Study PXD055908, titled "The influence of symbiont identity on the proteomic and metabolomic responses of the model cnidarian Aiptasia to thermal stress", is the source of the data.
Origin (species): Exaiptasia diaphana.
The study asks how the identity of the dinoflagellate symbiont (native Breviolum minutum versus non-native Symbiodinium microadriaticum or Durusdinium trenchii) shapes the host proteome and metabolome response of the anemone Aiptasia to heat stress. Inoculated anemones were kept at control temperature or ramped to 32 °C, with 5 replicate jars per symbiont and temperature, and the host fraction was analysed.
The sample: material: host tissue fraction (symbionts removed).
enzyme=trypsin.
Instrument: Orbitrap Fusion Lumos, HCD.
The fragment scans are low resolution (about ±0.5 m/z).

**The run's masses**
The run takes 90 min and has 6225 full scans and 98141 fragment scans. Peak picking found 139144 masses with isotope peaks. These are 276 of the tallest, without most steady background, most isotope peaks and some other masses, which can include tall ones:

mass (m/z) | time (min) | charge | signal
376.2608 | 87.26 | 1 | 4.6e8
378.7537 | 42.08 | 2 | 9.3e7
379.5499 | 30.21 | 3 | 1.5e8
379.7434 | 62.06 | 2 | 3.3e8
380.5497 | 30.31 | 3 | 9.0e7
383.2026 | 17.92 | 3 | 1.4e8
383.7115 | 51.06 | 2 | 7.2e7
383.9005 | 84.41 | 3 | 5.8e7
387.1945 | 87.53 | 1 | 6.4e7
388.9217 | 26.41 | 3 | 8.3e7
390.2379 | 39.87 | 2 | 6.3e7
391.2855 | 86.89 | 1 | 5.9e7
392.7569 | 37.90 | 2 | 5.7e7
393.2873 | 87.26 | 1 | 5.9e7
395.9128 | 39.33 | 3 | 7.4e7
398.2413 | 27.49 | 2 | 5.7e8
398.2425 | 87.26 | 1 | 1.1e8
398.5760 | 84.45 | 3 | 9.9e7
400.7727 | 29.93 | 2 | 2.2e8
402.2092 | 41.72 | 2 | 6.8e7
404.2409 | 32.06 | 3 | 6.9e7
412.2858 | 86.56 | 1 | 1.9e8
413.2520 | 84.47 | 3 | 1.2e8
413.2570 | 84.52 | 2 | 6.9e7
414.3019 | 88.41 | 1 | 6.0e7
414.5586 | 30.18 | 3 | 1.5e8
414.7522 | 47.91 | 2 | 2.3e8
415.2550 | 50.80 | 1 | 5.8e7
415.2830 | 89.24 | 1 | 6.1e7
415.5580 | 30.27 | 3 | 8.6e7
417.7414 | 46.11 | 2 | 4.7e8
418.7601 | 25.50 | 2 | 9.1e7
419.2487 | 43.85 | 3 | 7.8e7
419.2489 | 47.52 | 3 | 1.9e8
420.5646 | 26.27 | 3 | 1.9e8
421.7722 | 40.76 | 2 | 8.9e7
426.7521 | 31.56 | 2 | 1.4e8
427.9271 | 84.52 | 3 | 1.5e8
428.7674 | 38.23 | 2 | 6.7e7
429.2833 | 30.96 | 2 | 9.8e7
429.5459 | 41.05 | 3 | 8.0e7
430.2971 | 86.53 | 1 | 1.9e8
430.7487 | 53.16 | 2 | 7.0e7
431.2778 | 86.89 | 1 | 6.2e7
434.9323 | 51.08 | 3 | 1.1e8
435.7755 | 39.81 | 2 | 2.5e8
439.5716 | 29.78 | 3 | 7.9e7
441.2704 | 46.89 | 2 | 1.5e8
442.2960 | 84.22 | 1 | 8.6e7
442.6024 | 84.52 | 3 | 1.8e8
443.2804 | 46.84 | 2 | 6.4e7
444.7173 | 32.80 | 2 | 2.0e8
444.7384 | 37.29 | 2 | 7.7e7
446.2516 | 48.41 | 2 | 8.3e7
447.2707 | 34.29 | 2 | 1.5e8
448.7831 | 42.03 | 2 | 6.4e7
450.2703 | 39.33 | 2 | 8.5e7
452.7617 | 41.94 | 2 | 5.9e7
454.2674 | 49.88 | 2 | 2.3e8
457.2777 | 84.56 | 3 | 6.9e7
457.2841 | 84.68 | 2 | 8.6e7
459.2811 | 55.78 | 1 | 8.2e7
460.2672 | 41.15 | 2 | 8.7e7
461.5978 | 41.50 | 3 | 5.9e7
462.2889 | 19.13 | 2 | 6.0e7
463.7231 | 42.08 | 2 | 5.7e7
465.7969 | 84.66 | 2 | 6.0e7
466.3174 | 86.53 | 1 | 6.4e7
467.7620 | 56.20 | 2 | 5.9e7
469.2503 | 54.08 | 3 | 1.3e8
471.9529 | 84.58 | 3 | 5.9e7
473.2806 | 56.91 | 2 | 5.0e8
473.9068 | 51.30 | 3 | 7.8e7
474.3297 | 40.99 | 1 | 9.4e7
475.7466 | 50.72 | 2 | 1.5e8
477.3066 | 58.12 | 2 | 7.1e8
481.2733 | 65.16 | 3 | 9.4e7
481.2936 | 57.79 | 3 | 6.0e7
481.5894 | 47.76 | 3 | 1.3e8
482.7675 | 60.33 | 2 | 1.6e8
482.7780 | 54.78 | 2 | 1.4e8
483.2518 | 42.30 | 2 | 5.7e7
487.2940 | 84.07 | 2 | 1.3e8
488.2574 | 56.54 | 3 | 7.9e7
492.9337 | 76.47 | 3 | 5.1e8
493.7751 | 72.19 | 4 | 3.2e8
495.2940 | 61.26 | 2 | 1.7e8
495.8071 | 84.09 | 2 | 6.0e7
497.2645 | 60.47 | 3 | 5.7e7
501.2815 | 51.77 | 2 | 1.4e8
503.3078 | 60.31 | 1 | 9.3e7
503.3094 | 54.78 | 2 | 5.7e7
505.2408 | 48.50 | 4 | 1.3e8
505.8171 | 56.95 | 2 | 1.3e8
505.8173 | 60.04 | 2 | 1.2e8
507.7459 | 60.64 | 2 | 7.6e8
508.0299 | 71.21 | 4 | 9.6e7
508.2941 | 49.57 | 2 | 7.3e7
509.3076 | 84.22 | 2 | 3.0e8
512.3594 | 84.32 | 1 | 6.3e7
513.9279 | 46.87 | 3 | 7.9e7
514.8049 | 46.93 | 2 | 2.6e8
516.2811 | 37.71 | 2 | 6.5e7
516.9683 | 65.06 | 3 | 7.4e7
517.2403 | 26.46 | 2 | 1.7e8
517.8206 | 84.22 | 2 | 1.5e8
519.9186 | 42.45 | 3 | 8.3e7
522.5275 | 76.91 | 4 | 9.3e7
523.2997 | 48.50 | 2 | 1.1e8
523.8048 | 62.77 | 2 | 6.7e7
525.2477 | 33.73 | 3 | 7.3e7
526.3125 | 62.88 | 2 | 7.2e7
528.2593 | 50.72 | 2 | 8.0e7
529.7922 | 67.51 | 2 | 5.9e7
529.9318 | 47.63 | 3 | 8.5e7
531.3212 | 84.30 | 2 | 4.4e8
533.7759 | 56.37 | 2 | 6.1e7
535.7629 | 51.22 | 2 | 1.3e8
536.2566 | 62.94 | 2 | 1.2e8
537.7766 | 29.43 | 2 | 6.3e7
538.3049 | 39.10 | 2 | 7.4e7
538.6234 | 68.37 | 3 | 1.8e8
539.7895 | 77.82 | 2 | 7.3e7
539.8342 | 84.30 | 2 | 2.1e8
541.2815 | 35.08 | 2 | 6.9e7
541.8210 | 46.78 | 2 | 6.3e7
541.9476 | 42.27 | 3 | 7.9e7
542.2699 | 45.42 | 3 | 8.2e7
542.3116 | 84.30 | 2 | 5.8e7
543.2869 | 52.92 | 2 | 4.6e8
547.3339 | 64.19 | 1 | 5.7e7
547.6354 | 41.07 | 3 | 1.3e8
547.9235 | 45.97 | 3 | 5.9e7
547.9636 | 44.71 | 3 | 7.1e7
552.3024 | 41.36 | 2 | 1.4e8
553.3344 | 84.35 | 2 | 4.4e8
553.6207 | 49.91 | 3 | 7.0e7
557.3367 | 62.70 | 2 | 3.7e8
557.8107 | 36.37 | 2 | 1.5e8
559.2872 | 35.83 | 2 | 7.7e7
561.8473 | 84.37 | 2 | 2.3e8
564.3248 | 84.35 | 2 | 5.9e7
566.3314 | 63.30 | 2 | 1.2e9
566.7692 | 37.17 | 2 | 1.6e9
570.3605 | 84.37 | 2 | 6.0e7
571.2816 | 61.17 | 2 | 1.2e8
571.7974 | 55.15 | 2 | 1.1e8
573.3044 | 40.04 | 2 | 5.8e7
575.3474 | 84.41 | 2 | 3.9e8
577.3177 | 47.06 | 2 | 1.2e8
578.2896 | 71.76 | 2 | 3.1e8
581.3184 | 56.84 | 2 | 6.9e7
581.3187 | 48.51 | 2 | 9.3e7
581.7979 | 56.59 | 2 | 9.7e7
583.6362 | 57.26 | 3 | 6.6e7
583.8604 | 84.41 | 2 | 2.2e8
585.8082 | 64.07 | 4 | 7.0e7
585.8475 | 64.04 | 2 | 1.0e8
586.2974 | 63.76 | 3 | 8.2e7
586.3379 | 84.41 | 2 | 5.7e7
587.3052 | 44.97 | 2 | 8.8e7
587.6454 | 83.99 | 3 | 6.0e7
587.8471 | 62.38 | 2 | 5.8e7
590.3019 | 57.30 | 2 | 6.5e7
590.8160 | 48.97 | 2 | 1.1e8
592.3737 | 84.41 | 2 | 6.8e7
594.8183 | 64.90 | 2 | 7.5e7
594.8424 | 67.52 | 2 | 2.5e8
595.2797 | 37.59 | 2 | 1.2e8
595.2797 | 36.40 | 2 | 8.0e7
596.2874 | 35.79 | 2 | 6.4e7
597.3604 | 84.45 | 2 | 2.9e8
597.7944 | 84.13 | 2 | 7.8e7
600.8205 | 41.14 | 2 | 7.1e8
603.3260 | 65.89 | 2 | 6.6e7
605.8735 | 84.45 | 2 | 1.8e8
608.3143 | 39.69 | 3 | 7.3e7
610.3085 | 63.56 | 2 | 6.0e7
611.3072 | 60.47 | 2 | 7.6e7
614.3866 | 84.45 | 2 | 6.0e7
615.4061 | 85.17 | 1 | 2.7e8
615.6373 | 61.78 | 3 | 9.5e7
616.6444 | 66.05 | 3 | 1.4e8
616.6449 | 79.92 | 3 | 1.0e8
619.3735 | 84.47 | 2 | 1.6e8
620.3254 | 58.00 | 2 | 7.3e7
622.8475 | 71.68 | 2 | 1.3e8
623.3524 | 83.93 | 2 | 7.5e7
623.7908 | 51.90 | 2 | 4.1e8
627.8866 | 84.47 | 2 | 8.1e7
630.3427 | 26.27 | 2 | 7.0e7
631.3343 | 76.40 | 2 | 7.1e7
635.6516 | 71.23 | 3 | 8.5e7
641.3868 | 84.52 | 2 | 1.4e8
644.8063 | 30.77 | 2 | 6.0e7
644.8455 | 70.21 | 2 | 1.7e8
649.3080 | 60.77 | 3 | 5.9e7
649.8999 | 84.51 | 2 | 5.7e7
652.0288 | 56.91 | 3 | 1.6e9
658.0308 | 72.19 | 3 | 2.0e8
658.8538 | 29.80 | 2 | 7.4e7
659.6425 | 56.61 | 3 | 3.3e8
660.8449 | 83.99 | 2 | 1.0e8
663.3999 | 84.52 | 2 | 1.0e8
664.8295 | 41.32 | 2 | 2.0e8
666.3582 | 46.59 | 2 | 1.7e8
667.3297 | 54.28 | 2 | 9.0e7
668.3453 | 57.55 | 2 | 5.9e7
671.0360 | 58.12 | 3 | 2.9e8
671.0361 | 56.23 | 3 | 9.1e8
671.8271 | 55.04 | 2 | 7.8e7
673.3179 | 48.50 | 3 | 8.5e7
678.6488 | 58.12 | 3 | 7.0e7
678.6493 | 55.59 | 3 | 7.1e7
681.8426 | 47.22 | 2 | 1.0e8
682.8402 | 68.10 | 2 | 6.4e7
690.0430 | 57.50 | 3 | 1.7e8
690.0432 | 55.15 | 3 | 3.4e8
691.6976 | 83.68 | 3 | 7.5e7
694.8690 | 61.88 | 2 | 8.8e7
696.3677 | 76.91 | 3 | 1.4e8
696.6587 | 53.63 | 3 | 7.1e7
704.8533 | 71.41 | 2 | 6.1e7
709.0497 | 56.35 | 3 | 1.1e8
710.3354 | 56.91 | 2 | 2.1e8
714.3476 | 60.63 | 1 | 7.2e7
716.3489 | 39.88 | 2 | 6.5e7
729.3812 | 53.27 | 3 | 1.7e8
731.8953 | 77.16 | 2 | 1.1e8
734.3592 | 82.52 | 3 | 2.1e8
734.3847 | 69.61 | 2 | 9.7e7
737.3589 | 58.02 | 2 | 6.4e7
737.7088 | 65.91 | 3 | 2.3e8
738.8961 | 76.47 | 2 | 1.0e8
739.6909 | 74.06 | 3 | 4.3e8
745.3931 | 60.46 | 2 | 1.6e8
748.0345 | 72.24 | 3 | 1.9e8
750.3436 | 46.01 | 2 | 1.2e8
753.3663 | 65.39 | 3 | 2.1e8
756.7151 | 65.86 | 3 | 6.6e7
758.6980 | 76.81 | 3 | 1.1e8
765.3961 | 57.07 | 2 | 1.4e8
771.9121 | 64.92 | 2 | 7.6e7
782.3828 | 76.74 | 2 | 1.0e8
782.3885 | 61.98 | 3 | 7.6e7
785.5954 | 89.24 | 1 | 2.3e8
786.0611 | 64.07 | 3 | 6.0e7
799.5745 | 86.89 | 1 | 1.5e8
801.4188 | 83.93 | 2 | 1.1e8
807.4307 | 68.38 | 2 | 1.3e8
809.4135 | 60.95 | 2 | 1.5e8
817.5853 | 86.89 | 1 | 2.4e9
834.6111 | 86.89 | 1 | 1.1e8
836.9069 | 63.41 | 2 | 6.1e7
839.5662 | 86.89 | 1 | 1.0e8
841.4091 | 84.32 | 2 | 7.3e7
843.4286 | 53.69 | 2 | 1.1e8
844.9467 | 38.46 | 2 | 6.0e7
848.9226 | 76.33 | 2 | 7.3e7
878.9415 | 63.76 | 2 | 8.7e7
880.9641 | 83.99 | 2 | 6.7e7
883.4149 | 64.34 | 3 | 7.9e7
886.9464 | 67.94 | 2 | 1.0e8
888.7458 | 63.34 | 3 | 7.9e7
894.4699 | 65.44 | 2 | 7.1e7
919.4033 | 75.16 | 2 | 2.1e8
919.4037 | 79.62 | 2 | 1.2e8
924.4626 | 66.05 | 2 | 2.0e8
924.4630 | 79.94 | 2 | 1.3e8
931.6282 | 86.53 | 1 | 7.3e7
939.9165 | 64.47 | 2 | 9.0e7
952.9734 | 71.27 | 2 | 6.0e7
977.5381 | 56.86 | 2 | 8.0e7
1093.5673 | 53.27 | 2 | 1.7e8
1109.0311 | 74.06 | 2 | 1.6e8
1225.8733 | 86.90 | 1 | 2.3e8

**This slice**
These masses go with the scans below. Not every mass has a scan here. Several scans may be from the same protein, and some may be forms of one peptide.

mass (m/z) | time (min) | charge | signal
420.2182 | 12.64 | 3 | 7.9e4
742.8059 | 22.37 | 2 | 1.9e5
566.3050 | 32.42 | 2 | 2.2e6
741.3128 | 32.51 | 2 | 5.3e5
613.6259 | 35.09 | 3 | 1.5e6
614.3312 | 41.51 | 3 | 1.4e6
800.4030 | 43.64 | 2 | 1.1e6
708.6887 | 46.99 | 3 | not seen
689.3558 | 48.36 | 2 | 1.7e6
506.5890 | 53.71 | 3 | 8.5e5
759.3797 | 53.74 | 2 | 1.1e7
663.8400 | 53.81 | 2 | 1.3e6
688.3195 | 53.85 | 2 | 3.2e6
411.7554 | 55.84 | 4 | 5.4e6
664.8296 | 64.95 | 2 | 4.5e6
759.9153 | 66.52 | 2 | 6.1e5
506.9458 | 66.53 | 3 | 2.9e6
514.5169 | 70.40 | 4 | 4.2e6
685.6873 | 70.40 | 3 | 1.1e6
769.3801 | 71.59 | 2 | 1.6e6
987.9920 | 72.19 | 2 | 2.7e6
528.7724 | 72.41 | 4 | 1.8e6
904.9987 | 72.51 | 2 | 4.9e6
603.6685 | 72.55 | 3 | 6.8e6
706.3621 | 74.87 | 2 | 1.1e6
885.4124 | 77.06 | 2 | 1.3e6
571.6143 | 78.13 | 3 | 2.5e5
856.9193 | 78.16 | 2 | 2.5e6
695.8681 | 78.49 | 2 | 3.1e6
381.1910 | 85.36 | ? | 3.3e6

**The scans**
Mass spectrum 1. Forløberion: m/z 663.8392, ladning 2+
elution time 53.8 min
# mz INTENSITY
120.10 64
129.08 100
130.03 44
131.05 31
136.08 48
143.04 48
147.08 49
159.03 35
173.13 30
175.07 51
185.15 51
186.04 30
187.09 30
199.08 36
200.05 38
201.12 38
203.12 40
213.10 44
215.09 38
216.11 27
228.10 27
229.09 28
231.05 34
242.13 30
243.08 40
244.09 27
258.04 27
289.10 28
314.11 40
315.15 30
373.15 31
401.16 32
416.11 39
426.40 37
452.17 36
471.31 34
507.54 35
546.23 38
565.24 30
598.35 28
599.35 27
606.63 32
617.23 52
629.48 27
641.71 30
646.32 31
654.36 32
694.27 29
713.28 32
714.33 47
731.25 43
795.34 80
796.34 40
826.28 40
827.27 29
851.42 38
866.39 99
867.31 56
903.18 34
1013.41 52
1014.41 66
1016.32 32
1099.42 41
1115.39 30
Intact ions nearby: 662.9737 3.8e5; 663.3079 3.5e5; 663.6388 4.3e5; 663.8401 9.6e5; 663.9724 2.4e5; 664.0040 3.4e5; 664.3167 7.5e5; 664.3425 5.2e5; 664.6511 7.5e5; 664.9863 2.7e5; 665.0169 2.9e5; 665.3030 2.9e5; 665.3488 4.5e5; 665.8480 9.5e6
Ranking:
1. AAGNFATEIYAAK: almost certain, 99%
Source protein: FAD-binding PCMH-type domain-containing protein (A0A913X0Q3)
Peak labels: Imm-F at 120.10 | y1-18 at 129.08 | Imm-Y at 136.08 | b2 at 143.04 | y1 at 147.08 | b3 at 200.05 | y3 at 289.10 | b4 at 314.11 | y4 at 452.17 | y5 at 565.24 | y6 at 694.27 | y7 at 795.34 | y7 isotope at 796.34 | y8 at 866.39 | y8 isotope at 867.31 | y9 at 1013.41

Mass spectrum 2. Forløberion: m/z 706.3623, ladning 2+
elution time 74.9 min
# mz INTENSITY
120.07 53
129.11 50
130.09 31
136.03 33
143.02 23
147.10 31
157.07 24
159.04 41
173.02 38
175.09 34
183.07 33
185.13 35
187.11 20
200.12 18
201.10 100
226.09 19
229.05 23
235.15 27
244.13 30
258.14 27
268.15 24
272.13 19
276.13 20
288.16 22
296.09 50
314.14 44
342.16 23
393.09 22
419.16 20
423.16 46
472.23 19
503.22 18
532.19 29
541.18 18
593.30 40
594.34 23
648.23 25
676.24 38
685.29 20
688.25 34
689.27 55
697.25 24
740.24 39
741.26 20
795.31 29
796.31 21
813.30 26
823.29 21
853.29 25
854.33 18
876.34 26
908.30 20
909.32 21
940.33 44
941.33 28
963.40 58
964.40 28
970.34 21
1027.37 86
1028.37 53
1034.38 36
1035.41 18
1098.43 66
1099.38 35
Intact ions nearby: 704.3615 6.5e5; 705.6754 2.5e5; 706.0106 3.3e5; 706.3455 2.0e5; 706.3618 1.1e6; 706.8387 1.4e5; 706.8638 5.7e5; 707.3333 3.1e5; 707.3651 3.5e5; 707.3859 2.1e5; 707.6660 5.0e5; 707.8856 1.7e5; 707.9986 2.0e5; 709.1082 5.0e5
Ranking:
1. EALASSLM(ox)GIFEK: almost certain, 99%
Source protein: Rab GDP dissociation inhibitor (A0A913XNJ2)
Peak labels: Imm-F at 120.07 | y1-18 at 129.11 | y1 at 147.10 | a2 at 173.02 | b2-18 at 183.07 | b2 at 201.10 | y2-18 at 258.14 | y2 at 276.13 | b3-18 at 296.09 | b3 at 314.14 | y3 at 423.16 | b5 at 472.23 | b6-18 at 541.18 | y5 at 593.30 | precursor-18(2+) at 697.25 | y6 at 740.24 | y6 isotope at 741.26 | y7 at 853.29 | b9 at 876.34 | y8 at 940.33 | y8 isotope at 941.33 | y9 at 1027.37 | y9 isotope at 1028.37 | y10 at 1098.43 | y10 isotope at 1099.38

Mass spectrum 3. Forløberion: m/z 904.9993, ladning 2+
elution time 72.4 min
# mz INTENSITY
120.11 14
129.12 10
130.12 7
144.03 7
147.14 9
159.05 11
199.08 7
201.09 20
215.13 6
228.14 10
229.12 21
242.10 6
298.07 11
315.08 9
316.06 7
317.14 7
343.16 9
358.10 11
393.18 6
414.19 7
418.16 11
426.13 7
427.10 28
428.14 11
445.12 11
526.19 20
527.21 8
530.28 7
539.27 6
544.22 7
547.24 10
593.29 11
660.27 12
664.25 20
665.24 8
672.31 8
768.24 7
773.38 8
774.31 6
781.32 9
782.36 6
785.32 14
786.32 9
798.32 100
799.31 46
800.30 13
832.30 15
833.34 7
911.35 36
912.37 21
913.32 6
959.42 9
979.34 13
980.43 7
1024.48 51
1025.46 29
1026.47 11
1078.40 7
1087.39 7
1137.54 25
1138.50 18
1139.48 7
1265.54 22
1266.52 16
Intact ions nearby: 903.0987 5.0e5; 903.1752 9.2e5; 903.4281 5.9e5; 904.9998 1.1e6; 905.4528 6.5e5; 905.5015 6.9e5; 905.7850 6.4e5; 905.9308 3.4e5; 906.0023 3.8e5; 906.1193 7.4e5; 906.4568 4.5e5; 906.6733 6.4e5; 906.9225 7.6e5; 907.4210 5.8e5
Ranking:
1. DIESVQIIIPQNQVGR: almost certain, 99%
Source protein: Rab GDP dissociation inhibitor (A0A913XNJ2)
Peak labels: a2 at 201.09 | y2-17 at 215.13 | b2 at 229.12 | b3 at 358.10 | b4-18 at 427.10 | b4-18 isotope at 428.14 | b4 at 445.12 | b5-18 at 526.19 | b5-18 isotope at 527.21 | b5 at 544.22 | b6 at 672.31 | b7-17 at 768.24 | y7-17 at 781.32 | y7-17 isotope at 782.36 | b7 at 785.32 | b7 isotope at 786.32 | y7 at 798.32 | y7 isotope at 799.31 | y8 at 911.35 | y8 isotope at 912.37 | y9 at 1024.48 | y9 isotope at 1025.46 | y10 at 1137.54 | y10 isotope at 1138.50 | y11 at 1265.54 | y11 isotope at 1266.52

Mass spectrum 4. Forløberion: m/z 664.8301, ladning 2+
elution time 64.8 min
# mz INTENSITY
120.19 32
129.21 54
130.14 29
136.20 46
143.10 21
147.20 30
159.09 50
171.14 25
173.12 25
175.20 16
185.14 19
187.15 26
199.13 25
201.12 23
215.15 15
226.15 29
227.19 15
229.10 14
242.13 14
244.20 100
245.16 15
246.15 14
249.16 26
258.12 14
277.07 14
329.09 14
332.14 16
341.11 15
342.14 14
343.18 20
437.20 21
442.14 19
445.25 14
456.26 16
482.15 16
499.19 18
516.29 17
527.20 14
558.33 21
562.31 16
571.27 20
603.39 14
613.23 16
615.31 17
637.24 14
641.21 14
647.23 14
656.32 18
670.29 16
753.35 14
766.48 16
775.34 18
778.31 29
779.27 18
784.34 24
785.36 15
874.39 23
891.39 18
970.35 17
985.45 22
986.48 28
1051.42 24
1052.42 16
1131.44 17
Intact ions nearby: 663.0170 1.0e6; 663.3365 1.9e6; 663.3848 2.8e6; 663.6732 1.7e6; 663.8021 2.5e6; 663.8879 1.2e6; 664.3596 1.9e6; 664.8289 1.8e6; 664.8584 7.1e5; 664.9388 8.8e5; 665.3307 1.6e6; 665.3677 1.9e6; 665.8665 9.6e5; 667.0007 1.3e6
Ranking:
1. ENDWNVDLVPK: almost certain, 99%
Source protein: Rab GDP dissociation inhibitor (A0A913XNJ2)
Peak labels: y1-18 at 129.21 | y1 at 147.20 | Imm-W at 159.09 | b2-18 or y2-18 at 226.15 | y2 or b2 at 244.20 | b3-18 at 341.11 | y3 at 343.18 | y4 at 456.26 | b4-18 at 527.20 | y5 at 571.27 | b5-18 at 641.21 | y6 at 670.29 | y7-18 at 766.48 | y7 at 784.34 | y7 isotope at 785.36 | b8 at 986.48

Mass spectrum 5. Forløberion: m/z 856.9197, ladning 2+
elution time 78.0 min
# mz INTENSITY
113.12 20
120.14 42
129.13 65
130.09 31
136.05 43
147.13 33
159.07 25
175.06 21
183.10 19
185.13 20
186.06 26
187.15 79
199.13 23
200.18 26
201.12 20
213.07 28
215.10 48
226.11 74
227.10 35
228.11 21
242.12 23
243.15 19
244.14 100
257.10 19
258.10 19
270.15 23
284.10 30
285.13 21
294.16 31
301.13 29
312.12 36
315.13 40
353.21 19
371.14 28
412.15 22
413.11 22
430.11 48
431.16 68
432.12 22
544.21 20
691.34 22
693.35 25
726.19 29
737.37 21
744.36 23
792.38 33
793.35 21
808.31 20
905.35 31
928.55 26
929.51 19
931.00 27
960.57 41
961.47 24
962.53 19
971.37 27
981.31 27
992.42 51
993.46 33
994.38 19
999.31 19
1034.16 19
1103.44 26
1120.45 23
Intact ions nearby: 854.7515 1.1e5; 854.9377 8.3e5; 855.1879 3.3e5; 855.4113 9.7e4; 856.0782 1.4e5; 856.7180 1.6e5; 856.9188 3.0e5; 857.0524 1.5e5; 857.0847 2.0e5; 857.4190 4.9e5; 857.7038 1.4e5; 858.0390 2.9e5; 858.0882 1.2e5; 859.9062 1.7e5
Ranking:
1. (ac)-SNADYQSLTFIHFK: almost certain, 99%
Source protein: Prickle-like protein 3 (A0A913XBK8)
Peak labels: Imm-F at 120.14 | y1-18 at 129.13 | Imm-Y at 136.05 | y1 at 147.13 | b2-18 at 226.11 | b2 at 244.14 | y2 at 294.16 | b3 at 315.13 | b4-18 at 412.15 | b4-17 at 413.11 | b4 at 430.11 | y3 at 431.16 | y3 isotope at 432.12 | y4 at 544.21 | y5 at 691.34 | a6 at 693.35 | y6 at 792.38 | y6 isotope at 793.35 | b7 at 808.31 | y7 at 905.35 | y8 at 992.42 | y8 isotope at 993.46 | y9 at 1120.45

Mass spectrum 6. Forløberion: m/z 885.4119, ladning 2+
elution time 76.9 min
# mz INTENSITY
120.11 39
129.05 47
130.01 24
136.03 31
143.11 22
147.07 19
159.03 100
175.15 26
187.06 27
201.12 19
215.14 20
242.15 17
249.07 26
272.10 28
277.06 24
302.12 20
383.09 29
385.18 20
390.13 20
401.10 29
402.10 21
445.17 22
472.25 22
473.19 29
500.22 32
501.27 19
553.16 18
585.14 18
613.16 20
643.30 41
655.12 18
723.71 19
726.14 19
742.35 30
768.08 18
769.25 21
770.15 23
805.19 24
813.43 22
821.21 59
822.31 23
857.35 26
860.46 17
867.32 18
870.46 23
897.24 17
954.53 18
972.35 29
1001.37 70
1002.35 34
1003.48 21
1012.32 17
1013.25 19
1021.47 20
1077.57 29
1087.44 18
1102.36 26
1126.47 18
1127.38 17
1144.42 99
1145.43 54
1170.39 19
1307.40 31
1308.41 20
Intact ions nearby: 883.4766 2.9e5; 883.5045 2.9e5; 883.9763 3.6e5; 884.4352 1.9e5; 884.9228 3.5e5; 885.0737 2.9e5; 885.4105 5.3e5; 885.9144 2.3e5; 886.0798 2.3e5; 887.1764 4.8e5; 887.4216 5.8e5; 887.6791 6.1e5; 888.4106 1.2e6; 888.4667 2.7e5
Ranking:
1. EFWYGDDDVAVANLR: almost certain, 99%
Source protein: Apoptosis-inducing factor 1, mitochondrial (A0A913XF84)
Peak labels: Imm-F at 120.11 | Imm-Y at 136.03 | Imm-W at 159.03 | y1 at 175.15 | a2 at 249.07 | b2 at 277.06 | y3-17 at 385.18 | y3 at 402.10 | b3-18 at 445.17 | y4 at 473.19 | y6 at 643.30 | a5 at 655.12 | y7 at 742.35 | a6 at 770.15 | y14(2+) at 821.21 | y8 at 857.35 | y9 at 972.35 | y10 at 1087.44 | y11-18 at 1126.47 | y11 at 1144.42 | y11 isotope at 1145.43 | a10 at 1170.39 | y12 at 1307.40 | y12 isotope at 1308.41

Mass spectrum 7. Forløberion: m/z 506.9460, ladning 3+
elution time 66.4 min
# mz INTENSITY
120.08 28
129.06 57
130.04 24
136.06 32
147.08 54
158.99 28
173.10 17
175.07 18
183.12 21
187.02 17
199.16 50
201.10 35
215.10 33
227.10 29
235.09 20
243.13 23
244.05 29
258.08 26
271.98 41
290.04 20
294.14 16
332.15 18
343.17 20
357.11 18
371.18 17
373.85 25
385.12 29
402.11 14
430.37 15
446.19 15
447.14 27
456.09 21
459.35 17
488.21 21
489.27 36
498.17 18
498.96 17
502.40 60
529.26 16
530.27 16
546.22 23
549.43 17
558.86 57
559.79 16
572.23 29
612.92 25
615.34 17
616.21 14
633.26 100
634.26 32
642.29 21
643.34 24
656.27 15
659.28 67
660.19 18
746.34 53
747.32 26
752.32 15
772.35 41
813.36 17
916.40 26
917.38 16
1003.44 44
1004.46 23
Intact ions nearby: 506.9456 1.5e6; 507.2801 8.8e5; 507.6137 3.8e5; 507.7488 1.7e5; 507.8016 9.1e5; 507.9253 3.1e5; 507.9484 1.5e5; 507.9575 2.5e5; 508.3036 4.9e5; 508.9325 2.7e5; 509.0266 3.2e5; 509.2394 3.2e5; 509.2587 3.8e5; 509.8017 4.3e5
Ranking:
1. EC(cam)ILSGLLSVDGKK: almost certain, 99%
Source protein: Rab GDP dissociation inhibitor (A0A913XNJ2)
Peak labels: y1-18 at 129.06 | y1 at 147.08 | y2-17 at 258.08 | b2-18 at 271.98 | b2 at 290.04 | y3 at 332.15 | y7(2+) at 373.85 | y8(2+) at 430.37 | y4 at 447.14 | b4-18 at 498.17 | y10(2+) at 502.40 | y5 at 546.22 | y11(2+) at 558.86 | y12(2+) or y6-18 at 615.34 | y6 at 633.26 | y6 isotope at 634.26 | y7 at 746.34 | y7 isotope at 747.32 | y9 at 916.40 | y9 isotope at 917.38 | y10 at 1003.44 | y10 isotope at 1004.46

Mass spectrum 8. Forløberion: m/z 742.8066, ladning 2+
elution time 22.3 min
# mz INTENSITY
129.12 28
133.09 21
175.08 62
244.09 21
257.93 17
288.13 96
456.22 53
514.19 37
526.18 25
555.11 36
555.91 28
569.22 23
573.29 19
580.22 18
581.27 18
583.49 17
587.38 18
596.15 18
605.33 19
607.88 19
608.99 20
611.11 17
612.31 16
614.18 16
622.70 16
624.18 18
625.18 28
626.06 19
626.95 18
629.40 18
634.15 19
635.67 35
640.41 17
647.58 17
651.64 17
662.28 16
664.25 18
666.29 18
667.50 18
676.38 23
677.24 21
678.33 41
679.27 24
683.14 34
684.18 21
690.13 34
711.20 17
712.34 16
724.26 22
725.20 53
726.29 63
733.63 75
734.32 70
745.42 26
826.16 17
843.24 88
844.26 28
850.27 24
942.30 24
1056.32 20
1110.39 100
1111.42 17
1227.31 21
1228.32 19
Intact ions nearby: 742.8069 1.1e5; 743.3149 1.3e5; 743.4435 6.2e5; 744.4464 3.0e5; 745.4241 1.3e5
Ranking:
1. QEGNNVC(cam)QGC(cam)YR: almost certain, 99%
Source protein: Prickle-like protein 3 (A0A913XBK8)
Peak labels: y1 at 175.08 | b2 at 257.93 | b5-17 at 526.18 | y4 at 555.11 | y10(2+) or a6 at 614.18 | b6-18 at 624.18 | b6-17 at 625.18 | y5 at 683.14 | precursor-18(2+) at 733.63 | y6 at 843.24 | y6 isotope at 844.26 | y7 at 942.30 | y8 at 1056.32 | y10 at 1227.31 | y10 isotope at 1228.32

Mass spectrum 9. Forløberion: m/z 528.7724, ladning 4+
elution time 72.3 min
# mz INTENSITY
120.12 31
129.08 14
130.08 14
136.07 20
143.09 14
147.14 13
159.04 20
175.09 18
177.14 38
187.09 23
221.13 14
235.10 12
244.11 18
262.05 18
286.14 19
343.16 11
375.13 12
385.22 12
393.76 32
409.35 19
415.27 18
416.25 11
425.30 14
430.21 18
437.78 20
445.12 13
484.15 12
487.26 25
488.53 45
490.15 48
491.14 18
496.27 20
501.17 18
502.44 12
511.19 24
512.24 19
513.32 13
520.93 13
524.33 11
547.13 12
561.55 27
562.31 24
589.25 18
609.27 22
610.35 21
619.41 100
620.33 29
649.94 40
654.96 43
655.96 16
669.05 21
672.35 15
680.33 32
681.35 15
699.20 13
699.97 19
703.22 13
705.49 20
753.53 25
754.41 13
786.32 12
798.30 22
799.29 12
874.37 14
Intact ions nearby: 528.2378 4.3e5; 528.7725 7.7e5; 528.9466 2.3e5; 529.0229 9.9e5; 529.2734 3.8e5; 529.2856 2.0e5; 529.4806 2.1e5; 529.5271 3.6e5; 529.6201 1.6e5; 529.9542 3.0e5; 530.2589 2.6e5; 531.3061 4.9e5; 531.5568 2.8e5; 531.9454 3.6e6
Ranking:
1. (cam)-FGLDVNTADFTGHALALHR: more likely than not, 70%
Source protein: Rab GDP dissociation inhibitor (A0A913XNJ2), if the peptide is right
Peak labels: Imm-F at 120.12 | y1 at 175.09 | a1 at 177.14 | b2-18 at 244.11 | b2 at 262.05 | b3 at 375.13 | y7(2+) at 409.35 | y3 at 425.30 | y9(2+) at 488.53 | b4 at 490.15 | b4 isotope at 491.14 | y4 at 496.27 | precursor-18(4+) at 524.33 | b5 at 589.25 | y5 at 609.27 | y11(2+) at 619.41 | y12(2+) at 654.96 | y6 at 680.33 | y6 isotope at 681.35 | b6 at 703.22 | y13(2+) at 705.49 | b7-18 at 786.32 | y8 at 874.37

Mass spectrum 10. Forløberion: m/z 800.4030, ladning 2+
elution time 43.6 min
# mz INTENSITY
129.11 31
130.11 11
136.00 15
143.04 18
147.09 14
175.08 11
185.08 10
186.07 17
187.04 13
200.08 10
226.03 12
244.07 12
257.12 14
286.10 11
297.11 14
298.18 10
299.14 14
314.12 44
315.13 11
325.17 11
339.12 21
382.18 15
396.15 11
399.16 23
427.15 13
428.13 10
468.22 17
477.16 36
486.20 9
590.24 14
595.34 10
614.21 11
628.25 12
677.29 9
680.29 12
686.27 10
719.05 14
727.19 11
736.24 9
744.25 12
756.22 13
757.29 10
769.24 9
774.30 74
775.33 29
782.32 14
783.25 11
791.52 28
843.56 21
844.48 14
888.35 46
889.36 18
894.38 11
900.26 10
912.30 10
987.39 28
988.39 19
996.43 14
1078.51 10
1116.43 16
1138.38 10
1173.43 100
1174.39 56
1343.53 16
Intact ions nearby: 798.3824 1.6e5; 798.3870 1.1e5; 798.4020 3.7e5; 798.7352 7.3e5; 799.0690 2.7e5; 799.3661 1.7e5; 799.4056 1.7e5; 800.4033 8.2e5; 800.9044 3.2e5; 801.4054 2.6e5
Ranking:
1. GAQGIGEVNPSLSQDK: almost certain, 99%
Source protein: Prickle-like protein 3 (A0A913XBK8)
Peak labels: b2 or y1-18 at 129.11 | y1 at 147.09 | y2-18 at 244.07 | b3 at 257.12 | a4 at 286.10 | b4-17 at 297.11 | b4 at 314.12 | a5 at 399.16 | b5 at 427.15 | y4 at 477.16 | y5 at 590.24 | b7-18 at 595.34 | y6 at 677.29 | y14(2+) at 736.24 | y7-18 at 756.22 | y7 at 774.30 | y7 isotope at 775.33 | precursor-18(2+) at 791.52 | y8 at 888.35 | y8 isotope at 889.36 | y9 at 987.39 | y9 isotope at 988.39 | y10 at 1116.43 | y11 at 1173.43 | y11 isotope at 1174.39 | y13 at 1343.53

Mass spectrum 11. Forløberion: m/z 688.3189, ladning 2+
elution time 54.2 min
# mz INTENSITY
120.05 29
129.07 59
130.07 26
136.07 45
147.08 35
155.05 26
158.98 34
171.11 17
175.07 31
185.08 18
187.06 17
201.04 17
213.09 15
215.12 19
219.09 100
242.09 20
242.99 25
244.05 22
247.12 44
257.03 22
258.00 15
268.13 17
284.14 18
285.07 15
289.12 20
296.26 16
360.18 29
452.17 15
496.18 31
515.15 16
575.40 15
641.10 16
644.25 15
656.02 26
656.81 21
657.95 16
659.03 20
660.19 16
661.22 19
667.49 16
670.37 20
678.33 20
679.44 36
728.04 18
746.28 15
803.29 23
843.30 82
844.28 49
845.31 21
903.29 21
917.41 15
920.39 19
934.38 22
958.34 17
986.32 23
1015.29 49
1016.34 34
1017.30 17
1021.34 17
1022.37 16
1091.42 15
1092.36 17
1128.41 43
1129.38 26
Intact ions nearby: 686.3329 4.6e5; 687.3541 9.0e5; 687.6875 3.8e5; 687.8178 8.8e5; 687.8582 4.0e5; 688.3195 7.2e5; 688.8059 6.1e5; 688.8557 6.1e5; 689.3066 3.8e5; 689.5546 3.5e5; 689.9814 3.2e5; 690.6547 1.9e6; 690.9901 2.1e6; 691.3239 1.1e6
Ranking:
1. M(ox)VIGDPSYFSDK at M+1: almost certain, 99%
Source protein: Rab GDP dissociation inhibitor (A0A913XNJ2)
Peak labels: Imm-F at 120.05 | y1-18 at 129.07 | Imm-Y at 136.07 | y1 at 147.08 | a2 at 219.09 | b2 at 247.12 | b3 at 360.18 | y4 at 496.18 | y6 at 746.28 | y7 at 843.30 | y7 isotope at 844.28 | y8 at 958.34 | y9 at 1015.29 | y9 isotope at 1016.34 | y10 at 1128.41 | y10 isotope at 1129.38

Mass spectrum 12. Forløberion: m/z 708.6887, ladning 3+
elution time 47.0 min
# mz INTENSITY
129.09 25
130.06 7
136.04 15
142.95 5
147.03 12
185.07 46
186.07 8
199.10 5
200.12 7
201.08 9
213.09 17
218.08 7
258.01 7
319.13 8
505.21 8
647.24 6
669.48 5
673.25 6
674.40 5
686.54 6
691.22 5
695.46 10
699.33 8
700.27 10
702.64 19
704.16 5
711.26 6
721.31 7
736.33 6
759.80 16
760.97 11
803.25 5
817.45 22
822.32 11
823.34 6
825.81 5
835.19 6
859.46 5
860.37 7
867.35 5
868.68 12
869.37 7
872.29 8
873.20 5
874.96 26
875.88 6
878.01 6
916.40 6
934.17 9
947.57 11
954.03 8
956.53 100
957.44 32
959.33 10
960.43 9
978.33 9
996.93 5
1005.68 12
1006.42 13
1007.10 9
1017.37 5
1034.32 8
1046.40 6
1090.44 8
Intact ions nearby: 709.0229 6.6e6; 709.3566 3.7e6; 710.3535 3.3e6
Ranking:
1. IVYDDEGRVVGVTSEGETAK: almost certain, 99%
Source protein: Rab GDP dissociation inhibitor (A0A913XNJ2)
Peak labels: y1-18 at 129.09 | Imm-Y at 136.04 | y1 at 147.03 | a2 at 185.07 | y2-18 at 200.12 | y2-17 at 201.08 | b2 at 213.09 | y2 at 218.08 | y3 at 319.13 | y5 at 505.21 | y14(2+) at 695.46 | y7 at 721.31 | y15(2+) at 759.80 | y16(2+) at 817.45 | y8 at 822.32 | y8 isotope at 823.34 | y17(2+) at 874.96 | y18-18(2+) at 947.57 | b18(2+) at 954.03 | y18(2+) at 956.53 | y10 at 978.33 | y19(2+) at 1006.42

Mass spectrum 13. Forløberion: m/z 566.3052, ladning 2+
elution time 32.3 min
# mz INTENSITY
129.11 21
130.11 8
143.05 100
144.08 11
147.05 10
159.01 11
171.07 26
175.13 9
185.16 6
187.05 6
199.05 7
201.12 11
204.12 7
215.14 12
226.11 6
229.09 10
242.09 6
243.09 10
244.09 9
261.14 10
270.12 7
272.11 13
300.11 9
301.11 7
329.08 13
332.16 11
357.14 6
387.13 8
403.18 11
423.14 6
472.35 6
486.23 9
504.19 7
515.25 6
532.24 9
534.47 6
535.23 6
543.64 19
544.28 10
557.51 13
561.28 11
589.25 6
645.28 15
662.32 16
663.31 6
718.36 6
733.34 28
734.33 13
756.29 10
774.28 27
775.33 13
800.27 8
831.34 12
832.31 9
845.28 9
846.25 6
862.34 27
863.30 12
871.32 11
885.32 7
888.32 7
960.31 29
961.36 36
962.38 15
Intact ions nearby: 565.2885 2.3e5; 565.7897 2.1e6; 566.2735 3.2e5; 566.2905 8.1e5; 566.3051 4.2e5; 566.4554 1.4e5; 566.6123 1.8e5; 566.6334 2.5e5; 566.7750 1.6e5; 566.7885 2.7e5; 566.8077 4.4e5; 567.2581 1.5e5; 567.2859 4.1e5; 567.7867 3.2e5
Ranking:
1. AVVEATGESIR: almost certain, 99%
Source protein: Apoptosis-inducing factor 1, mitochondrial (A0A913XF84)
Peak labels: a2 at 143.05 | b2 at 171.07 | y1 at 175.13 | a3 at 242.09 | y3-18 at 357.14 | y4-18 at 486.23 | y4 at 504.19 | y5-17 at 544.28 | precursor-18(2+) at 557.51 | y5 at 561.28 | y6-17 at 645.28 | y6 at 662.32 | y6 isotope at 663.31 | y7 at 733.34 | y7 isotope at 734.33 | y8 at 862.34 | y8 isotope at 863.30 | y9 at 961.36 | y9 isotope at 962.38

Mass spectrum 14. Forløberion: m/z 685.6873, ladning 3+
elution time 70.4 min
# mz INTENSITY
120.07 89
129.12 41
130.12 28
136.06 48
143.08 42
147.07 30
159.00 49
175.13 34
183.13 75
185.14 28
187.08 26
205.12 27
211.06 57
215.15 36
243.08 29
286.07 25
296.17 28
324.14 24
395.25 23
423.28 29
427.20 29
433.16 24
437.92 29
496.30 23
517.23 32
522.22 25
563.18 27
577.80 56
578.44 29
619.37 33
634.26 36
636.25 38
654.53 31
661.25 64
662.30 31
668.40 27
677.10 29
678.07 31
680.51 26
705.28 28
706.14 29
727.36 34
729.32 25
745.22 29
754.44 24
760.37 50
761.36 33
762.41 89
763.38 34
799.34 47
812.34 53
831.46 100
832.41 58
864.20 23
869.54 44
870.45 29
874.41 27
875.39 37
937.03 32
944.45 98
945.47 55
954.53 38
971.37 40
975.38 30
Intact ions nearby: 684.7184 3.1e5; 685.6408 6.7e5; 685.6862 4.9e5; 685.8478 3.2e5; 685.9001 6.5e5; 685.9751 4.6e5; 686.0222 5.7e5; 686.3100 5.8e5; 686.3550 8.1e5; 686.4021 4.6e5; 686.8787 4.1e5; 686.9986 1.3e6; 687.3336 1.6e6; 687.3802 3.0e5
Ranking:
1. FGLDVNTADFTGHALALHR: almost certain, 99%
Source protein: Rab GDP dissociation inhibitor (A0A913XNJ2)
Peak labels: Imm-F at 120.07 | y1 at 175.13 | b2-18 at 187.08 | b2 at 205.12 | b4 at 433.16 | y8(2+) at 437.92 | y4 at 496.30 | y11(2+) at 619.37 | y6 at 680.51 | y13(2+) at 705.28 | b7-18 at 729.32 | y14(2+) at 762.41 | y15(2+) at 812.34 | y16(2+) at 869.54 | y8 at 874.41 | y18(2+) at 954.53 | y9 at 975.38

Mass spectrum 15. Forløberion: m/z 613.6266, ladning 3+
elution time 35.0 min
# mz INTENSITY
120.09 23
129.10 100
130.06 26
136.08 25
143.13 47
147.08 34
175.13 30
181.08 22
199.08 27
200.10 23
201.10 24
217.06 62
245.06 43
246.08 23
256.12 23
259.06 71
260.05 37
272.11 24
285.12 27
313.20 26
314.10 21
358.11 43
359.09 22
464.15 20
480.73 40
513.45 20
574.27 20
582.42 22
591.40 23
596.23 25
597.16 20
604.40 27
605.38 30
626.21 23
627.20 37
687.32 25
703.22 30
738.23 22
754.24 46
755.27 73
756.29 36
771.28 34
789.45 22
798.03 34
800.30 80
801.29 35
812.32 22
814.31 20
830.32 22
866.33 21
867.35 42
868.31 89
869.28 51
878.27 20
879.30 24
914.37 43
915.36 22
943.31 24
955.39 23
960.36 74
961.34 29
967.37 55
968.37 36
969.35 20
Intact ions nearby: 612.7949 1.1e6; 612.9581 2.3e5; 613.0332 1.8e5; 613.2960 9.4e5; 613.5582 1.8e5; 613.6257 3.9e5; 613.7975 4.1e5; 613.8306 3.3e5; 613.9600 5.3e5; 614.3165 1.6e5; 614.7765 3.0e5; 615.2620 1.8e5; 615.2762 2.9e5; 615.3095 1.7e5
Ranking:
1. DESYKQQPC(cam)EQSLVK: almost certain, 99%
Source protein: Rab GDP dissociation inhibitor (A0A913XNJ2)
Peak labels: y1-18 at 129.10 | Imm-Y at 136.08 | y1 at 147.08 | a2 at 217.06 | b2 at 245.06 | y8(2+) at 480.73 | y5 at 574.27 | y6 at 703.22 | y12(2+) at 754.24 | y13(2+) at 798.03 | b7 at 879.30 | y8 at 960.36 | y8 isotope at 961.34

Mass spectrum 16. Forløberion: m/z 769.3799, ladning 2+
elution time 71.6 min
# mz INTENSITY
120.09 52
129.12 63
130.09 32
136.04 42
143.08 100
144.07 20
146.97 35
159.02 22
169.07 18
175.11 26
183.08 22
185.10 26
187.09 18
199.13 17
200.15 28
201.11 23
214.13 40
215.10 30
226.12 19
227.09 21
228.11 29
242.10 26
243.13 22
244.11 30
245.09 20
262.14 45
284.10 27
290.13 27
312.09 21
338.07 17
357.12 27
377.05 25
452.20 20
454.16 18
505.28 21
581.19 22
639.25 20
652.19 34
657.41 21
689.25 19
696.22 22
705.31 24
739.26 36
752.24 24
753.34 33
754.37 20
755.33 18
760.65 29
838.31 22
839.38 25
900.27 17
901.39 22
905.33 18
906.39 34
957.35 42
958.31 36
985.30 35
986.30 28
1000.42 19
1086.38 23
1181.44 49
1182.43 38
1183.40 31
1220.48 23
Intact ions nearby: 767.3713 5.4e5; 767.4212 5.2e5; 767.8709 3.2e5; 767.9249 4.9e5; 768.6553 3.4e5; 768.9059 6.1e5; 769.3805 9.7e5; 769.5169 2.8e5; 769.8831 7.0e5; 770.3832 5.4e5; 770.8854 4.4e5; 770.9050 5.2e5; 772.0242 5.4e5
Ranking:
1. (pyro)-QLLNEGFTFKDDK: almost certain, 99%
Source protein: Prickle-like protein 3 (A0A913XBK8)
Peak labels: Imm-F at 120.09 | y1 at 146.97 | y2 at 262.14 | b3 at 338.07 | y3 at 377.05 | b4 at 452.20 | y4 at 505.28 | b5 at 581.19 | y5 at 652.19 | y11(2+) at 657.41 | b12(2+) at 696.22 | y6 at 753.34 | y6 isotope at 754.37 | y7 at 900.27 | y8 at 957.35 | y9 at 1086.38

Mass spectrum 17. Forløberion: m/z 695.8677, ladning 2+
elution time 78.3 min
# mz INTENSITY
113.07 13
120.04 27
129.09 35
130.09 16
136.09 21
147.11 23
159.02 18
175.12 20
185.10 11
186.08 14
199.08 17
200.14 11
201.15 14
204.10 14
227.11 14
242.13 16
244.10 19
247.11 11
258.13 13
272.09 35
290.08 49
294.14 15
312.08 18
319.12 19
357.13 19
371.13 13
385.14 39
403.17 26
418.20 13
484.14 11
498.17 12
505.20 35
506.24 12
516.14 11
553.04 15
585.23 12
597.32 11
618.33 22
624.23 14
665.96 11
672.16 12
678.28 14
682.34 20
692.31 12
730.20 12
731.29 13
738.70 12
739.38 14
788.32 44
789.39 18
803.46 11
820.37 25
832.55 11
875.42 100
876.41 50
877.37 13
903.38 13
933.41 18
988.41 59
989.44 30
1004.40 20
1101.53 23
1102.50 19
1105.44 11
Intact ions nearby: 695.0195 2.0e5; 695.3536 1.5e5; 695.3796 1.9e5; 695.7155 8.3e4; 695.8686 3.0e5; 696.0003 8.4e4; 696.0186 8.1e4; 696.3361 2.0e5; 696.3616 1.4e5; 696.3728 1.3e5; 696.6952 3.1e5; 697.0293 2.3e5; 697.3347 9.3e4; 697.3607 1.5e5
Compared with scan 7, this peptide measures about 128.10 Da lighter. Recurring here: that scan's b2 and y1. Shifted by that mass: scan 7's y3 to 204.10 (y2 here), y4 to 319.12 (y3 here), y5 to 418.20 (y4 here), y6 to 505.20 (y5 here), y7 to 618.33 (y6 here).
Ranking:
1. EC(cam)ILSGLLSVDGK: almost certain, 99%
Source protein: Rab GDP dissociation inhibitor (A0A913XNJ2)
Peak labels: y1-18 at 129.09 | y1 at 147.11 | y2-18 at 186.08 | y2 at 204.10 | b2-18 at 272.09 | b2 at 290.08 | y3 at 319.12 | b3-18 at 385.14 | b3 at 403.17 | y4 at 418.20 | b4-18 at 498.17 | y5 at 505.20 | y5 isotope at 506.24 | b4 at 516.14 | b5-18 at 585.23 | y6 at 618.33 | y7 at 731.29 | y8 at 788.32 | y8 isotope at 789.39 | y9 at 875.42 | y9 isotope at 876.41 | y10 at 988.41 | y10 isotope at 989.44 | y11 at 1101.53 | y11 isotope at 1102.50

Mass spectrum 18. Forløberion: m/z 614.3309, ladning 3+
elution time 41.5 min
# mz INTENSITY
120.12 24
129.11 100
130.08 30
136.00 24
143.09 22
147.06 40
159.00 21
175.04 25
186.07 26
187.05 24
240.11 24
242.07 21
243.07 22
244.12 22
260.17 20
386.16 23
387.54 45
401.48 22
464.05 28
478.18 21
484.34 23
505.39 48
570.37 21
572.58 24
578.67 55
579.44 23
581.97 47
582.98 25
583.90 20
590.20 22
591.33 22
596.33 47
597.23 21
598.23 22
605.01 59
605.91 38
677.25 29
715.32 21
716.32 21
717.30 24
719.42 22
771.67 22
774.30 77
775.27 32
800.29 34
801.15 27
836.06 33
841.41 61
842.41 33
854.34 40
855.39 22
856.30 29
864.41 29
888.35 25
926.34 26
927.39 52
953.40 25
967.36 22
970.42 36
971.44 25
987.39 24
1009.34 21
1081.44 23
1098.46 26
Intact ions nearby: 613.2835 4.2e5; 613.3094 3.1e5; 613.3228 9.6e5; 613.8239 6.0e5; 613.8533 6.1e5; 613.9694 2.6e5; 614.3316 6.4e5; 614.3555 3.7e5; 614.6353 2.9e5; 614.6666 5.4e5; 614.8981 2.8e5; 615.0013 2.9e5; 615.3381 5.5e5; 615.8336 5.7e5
Against scan 10, the neutral mass is about 241.18 Da heavier. The peaks in common include scan 10's y1, y5, y6, y7, y8 and y9.
Ranking:
1. LKGAQGIGEVNPSLSQDK: almost certain, 99%
Source protein: Prickle-like protein 3 (A0A913XBK8)
Peak labels: y1-18 at 129.11 | y1 at 147.06 | b2 at 242.07 | y2-18 at 244.12 | y7(2+) at 387.54 | y5 at 590.20 | y6 at 677.25 | b15-18(2+) at 717.30 | y15(2+) at 771.67 | y7 at 774.30 | y7 isotope at 775.27 | y16(2+) at 800.29 | b9 at 854.34 | b9 isotope at 855.39 | y17(2+) at 864.41 | y8 at 888.35 | b10 at 953.40 | y9 at 987.39

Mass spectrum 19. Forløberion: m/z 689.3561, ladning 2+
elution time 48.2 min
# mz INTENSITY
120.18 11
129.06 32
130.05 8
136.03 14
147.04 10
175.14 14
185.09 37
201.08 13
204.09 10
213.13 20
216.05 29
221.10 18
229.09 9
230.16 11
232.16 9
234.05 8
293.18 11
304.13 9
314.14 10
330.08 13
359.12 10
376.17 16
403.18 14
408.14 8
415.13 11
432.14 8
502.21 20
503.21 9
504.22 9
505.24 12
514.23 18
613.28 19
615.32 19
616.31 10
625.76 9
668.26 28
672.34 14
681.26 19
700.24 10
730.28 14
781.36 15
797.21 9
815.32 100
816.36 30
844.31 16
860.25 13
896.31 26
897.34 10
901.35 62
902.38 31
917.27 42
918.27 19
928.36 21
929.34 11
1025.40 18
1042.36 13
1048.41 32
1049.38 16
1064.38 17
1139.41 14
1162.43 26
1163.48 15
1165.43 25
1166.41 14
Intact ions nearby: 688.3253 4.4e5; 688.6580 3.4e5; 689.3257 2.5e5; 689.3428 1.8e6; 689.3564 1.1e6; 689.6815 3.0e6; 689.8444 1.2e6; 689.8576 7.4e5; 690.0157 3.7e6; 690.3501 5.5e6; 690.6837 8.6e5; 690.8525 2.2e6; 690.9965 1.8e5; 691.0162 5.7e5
Ranking:
1. LVTFGGENQDIGK: highly likely, 95%
Source protein: Stimulator of interferon genes protein (A0A913XQ24)
Peak labels: Imm-F at 120.18 | y1-18 at 129.06 | y1 at 147.04 | a2 at 185.09 | y2 at 204.09 | b2 at 213.13 | b3 at 314.14 | y4-17 at 415.13 | y4 at 432.14 | y8 at 860.25 | y9 at 917.27 | y9 isotope at 918.27 | b9-18 at 928.36 | y10 at 1064.38 | y11 at 1165.43 | y11 isotope at 1166.41

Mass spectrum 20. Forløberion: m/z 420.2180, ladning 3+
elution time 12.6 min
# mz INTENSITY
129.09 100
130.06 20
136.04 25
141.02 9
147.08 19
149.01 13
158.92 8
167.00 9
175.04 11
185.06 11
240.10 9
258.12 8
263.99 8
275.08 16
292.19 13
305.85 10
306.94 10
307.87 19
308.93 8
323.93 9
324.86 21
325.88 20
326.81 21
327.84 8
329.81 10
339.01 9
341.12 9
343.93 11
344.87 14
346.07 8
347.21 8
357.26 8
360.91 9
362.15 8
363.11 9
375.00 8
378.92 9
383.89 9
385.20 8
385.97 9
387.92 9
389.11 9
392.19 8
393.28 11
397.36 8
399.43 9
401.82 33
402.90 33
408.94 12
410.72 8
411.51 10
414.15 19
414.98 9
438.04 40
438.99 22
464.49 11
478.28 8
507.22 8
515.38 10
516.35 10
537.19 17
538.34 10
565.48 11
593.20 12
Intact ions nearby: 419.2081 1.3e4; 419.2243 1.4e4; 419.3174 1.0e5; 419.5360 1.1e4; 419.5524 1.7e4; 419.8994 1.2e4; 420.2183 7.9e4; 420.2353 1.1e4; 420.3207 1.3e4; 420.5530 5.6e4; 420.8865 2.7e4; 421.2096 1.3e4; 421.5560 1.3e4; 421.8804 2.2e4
Ranking:
1. KTTM(ox)DEVYKK: almost certain, 99%
Source protein: Rab GDP dissociation inhibitor (A0A913XNJ2)
Peak labels: y1-18 at 129.09 | Imm-Y at 136.04 | y1 at 147.08 | y2-17 at 258.12 | y2 at 275.08 | y3 at 438.04 | y8(2+) at 515.38 | y4 at 537.19 | b5 at 593.20

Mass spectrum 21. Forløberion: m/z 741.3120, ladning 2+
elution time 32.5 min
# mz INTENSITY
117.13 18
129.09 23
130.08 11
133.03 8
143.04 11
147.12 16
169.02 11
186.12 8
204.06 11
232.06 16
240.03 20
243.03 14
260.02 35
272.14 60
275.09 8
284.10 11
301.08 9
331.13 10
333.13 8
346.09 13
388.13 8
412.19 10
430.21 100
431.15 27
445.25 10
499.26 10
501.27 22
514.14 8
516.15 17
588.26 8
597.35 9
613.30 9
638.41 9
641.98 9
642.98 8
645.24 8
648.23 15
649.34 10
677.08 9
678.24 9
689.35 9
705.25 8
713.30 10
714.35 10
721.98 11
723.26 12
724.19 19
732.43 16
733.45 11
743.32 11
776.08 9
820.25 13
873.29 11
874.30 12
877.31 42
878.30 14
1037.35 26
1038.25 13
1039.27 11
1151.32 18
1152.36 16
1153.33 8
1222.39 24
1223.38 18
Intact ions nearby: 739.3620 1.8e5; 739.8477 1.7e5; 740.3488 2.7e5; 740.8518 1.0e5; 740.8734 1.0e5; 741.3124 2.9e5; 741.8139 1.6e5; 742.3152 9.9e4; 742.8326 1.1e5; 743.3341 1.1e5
Ranking:
1. VC(cam)ANC(cam)GGDFAPGEK: almost certain, 98%
Source protein: Prickle-like protein 3 (A0A913XBK8)
Peak labels: y1-18 at 129.09 | y1 at 147.12 | a2 at 232.06 | b2 at 260.02 | b3 at 331.13 | y3 at 333.13 | y4 at 430.21 | y4 isotope at 431.15 | b4 at 445.25 | y5 at 501.27 | y6 at 648.23 | precursor-18(2+) at 732.43 | y8 at 820.25 | y9 at 877.31 | y9 isotope at 878.30 | y10 at 1037.35 | y10 isotope at 1038.25 | y11 at 1151.32 | y11 isotope at 1152.36 | y12 at 1222.39 | y12 isotope at 1223.38

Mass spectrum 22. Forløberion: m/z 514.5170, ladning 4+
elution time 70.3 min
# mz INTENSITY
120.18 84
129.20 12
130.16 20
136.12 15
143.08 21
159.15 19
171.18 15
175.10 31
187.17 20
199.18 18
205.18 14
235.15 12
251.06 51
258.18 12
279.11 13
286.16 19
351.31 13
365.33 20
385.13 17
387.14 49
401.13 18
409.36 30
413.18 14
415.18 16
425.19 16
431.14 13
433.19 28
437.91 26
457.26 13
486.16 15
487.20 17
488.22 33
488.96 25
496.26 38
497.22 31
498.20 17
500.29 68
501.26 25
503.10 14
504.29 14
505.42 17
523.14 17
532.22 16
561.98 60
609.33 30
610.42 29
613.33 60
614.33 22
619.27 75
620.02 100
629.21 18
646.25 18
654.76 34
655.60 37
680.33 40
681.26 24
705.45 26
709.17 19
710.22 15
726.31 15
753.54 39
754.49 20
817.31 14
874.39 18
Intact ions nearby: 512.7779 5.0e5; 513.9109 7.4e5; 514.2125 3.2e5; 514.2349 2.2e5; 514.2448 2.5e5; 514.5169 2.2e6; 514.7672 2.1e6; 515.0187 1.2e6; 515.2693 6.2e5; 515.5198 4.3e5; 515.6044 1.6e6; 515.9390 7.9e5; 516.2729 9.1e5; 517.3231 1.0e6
Same neutral mass as scan 14, in a different charge state and at about the same time. The peaks in common include that scan's b4, y1, y4, y6, y8, y8(2+), y11(2+) and y13(2+).
Ranking:
1. FGLDVNTADFTGHALALHR: almost certain, 99%
Source protein: Rab GDP dissociation inhibitor (A0A913XNJ2)
Peak labels: Imm-F at 120.18 | y1 at 175.10 | y7(2+) at 409.36 | b4-18 at 415.18 | y3 at 425.19 | b4 at 433.19 | y8(2+) at 437.91 | y9(2+) at 488.22 | y4 at 496.26 | a5 at 504.29 | b5 at 532.22 | y10(2+) at 561.98 | y5 at 609.33 | y11(2+) at 619.27 | b12(2+) at 620.02 | b6 at 646.25 | y12(2+) at 654.76 | y6 at 680.33 | y13(2+) at 705.45 | y7 at 817.31 | y8 at 874.39

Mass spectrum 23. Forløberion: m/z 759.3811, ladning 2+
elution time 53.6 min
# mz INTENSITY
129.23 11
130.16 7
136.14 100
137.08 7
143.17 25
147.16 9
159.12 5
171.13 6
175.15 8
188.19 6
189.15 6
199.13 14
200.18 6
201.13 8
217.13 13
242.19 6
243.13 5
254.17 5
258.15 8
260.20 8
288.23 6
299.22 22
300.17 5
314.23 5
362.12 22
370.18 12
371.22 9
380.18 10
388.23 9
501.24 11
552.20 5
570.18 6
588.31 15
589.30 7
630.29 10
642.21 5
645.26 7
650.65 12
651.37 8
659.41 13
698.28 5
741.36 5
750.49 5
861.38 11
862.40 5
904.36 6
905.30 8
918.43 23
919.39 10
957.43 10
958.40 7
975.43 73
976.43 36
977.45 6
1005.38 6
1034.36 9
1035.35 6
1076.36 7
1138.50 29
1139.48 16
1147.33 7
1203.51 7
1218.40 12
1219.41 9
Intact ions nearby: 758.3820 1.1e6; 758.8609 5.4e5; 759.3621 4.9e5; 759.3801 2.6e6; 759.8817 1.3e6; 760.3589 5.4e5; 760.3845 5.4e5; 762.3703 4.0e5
Ranking:
1. ESYYGGTTASLQLK: almost certain, 99%
Source protein: Rab GDP dissociation inhibitor (A0A913XNJ2)
Peak labels: Imm-Y at 136.14 | y1 at 147.16 | b2-18 at 199.13 | b2 at 217.13 | y2-18 at 242.19 | y2 at 260.20 | b3-18 at 362.12 | y3-18 at 370.18 | b3 at 380.18 | y3 at 388.23 | y4 at 501.24 | y5 at 588.31 | y5 isotope at 589.30 | y12(2+) at 651.37 | y6 at 659.41 | precursor-18(2+) at 750.49 | y8 at 861.38 | y8 isotope at 862.40 | y9 at 918.43 | y9 isotope at 919.39 | y10-18 at 957.43 | y10 at 975.43 | y10 isotope at 976.43 | y11 at 1138.50 | y11 isotope at 1139.48

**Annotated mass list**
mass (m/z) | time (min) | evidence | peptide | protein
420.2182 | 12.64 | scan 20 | KTTM(ox)DEVYKK | Rab GDP dissociation inhibitor (A0A913XNJ2)
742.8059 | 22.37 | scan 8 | QEGNNVC(cam)QGC(cam)YR | Prickle-like protein 3 (A0A913XBK8)
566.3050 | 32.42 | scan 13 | AVVEATGESIR | Apoptosis-inducing factor 1, mitochondrial (A0A913XF84)
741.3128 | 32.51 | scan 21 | VC(cam)ANC(cam)GGDFAPGEK | Prickle-like protein 3 (A0A913XBK8)
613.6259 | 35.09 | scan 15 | DESYKQQPC(cam)EQSLVK | Rab GDP dissociation inhibitor (A0A913XNJ2)
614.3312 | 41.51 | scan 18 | LKGAQGIGEVNPSLSQDK | Prickle-like protein 3 (A0A913XBK8)
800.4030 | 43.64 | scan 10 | GAQGIGEVNPSLSQDK | Prickle-like protein 3 (A0A913XBK8)
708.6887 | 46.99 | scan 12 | IVYDDEGRVVGVTSEGETAK | Rab GDP dissociation inhibitor (A0A913XNJ2)
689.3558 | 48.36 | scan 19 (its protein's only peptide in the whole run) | LVTFGGENQDIGK | Stimulator of interferon genes protein (A0A913XQ24) (rests on one peptide)
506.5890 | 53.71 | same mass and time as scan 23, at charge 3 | ESYYGGTTASLQLK | Rab GDP dissociation inhibitor (A0A913XNJ2)
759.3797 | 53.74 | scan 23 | ESYYGGTTASLQLK | Rab GDP dissociation inhibitor (A0A913XNJ2)
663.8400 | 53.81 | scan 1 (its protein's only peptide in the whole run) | AAGNFATEIYAAK | FAD-binding PCMH-type domain-containing protein (A0A913X0Q3) (rests on one peptide)
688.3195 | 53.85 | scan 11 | M(ox)VIGDPSYFSDK at M+1 | Rab GDP dissociation inhibitor (A0A913XNJ2)
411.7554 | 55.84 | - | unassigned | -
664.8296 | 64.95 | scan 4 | ENDWNVDLVPK | Rab GDP dissociation inhibitor (A0A913XNJ2)
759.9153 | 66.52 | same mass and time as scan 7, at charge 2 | EC(cam)ILSGLLSVDGKK | Rab GDP dissociation inhibitor (A0A913XNJ2)
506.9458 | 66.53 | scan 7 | EC(cam)ILSGLLSVDGKK | Rab GDP dissociation inhibitor (A0A913XNJ2)
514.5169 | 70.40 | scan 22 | FGLDVNTADFTGHALALHR | Rab GDP dissociation inhibitor (A0A913XNJ2)
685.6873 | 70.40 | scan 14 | FGLDVNTADFTGHALALHR | Rab GDP dissociation inhibitor (A0A913XNJ2)
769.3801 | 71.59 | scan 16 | (pyro)-QLLNEGFTFKDDK | Prickle-like protein 3 (A0A913XBK8)
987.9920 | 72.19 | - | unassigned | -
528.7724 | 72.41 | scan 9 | (cam)-FGLDVNTADFTGHALALHR (uncertain) | Rab GDP dissociation inhibitor (A0A913XNJ2), if the peptide is right
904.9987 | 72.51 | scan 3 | DIESVQIIIPQNQVGR | Rab GDP dissociation inhibitor (A0A913XNJ2)
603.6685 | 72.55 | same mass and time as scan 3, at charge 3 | DIESVQIIIPQNQVGR | Rab GDP dissociation inhibitor (A0A913XNJ2)
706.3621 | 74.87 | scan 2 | EALASSLM(ox)GIFEK | Rab GDP dissociation inhibitor (A0A913XNJ2)
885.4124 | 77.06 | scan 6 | EFWYGDDDVAVANLR | Apoptosis-inducing factor 1, mitochondrial (A0A913XF84)
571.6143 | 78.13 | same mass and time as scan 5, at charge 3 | (ac)-SNADYQSLTFIHFK | Prickle-like protein 3 (A0A913XBK8)
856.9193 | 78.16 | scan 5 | (ac)-SNADYQSLTFIHFK | Prickle-like protein 3 (A0A913XBK8)
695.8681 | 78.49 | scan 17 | EC(cam)ILSGLLSVDGK | Rab GDP dissociation inhibitor (A0A913XNJ2)
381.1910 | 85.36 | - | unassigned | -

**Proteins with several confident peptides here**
- Scans 2, 3, 4, 7, 11, 12, 14, 15, 17, 20, 22 and 23: 11 peptides of Rab GDP dissociation inhibitor (A0A913XNJ2). These scans cover residues 16-29, 36-49, 78-88, 134-146, 174-217, 267-286, 289-300 and 323-338 of its 451 residues. Scan 9 may belong here too.
- Scans 5, 8, 10, 16, 18 and 21: 6 peptides of Prickle-like protein 3 (A0A913XBK8). These scans cover residues 2-15, 173-190, 350-362, 376-389 and 479-490 of its 551 residues.
- Scans 6 and 13: 2 peptides of Apoptosis-inducing factor 1, mitochondrial (A0A913XF84). These scans cover residues 283-297 and 624-634 of its 721 residues.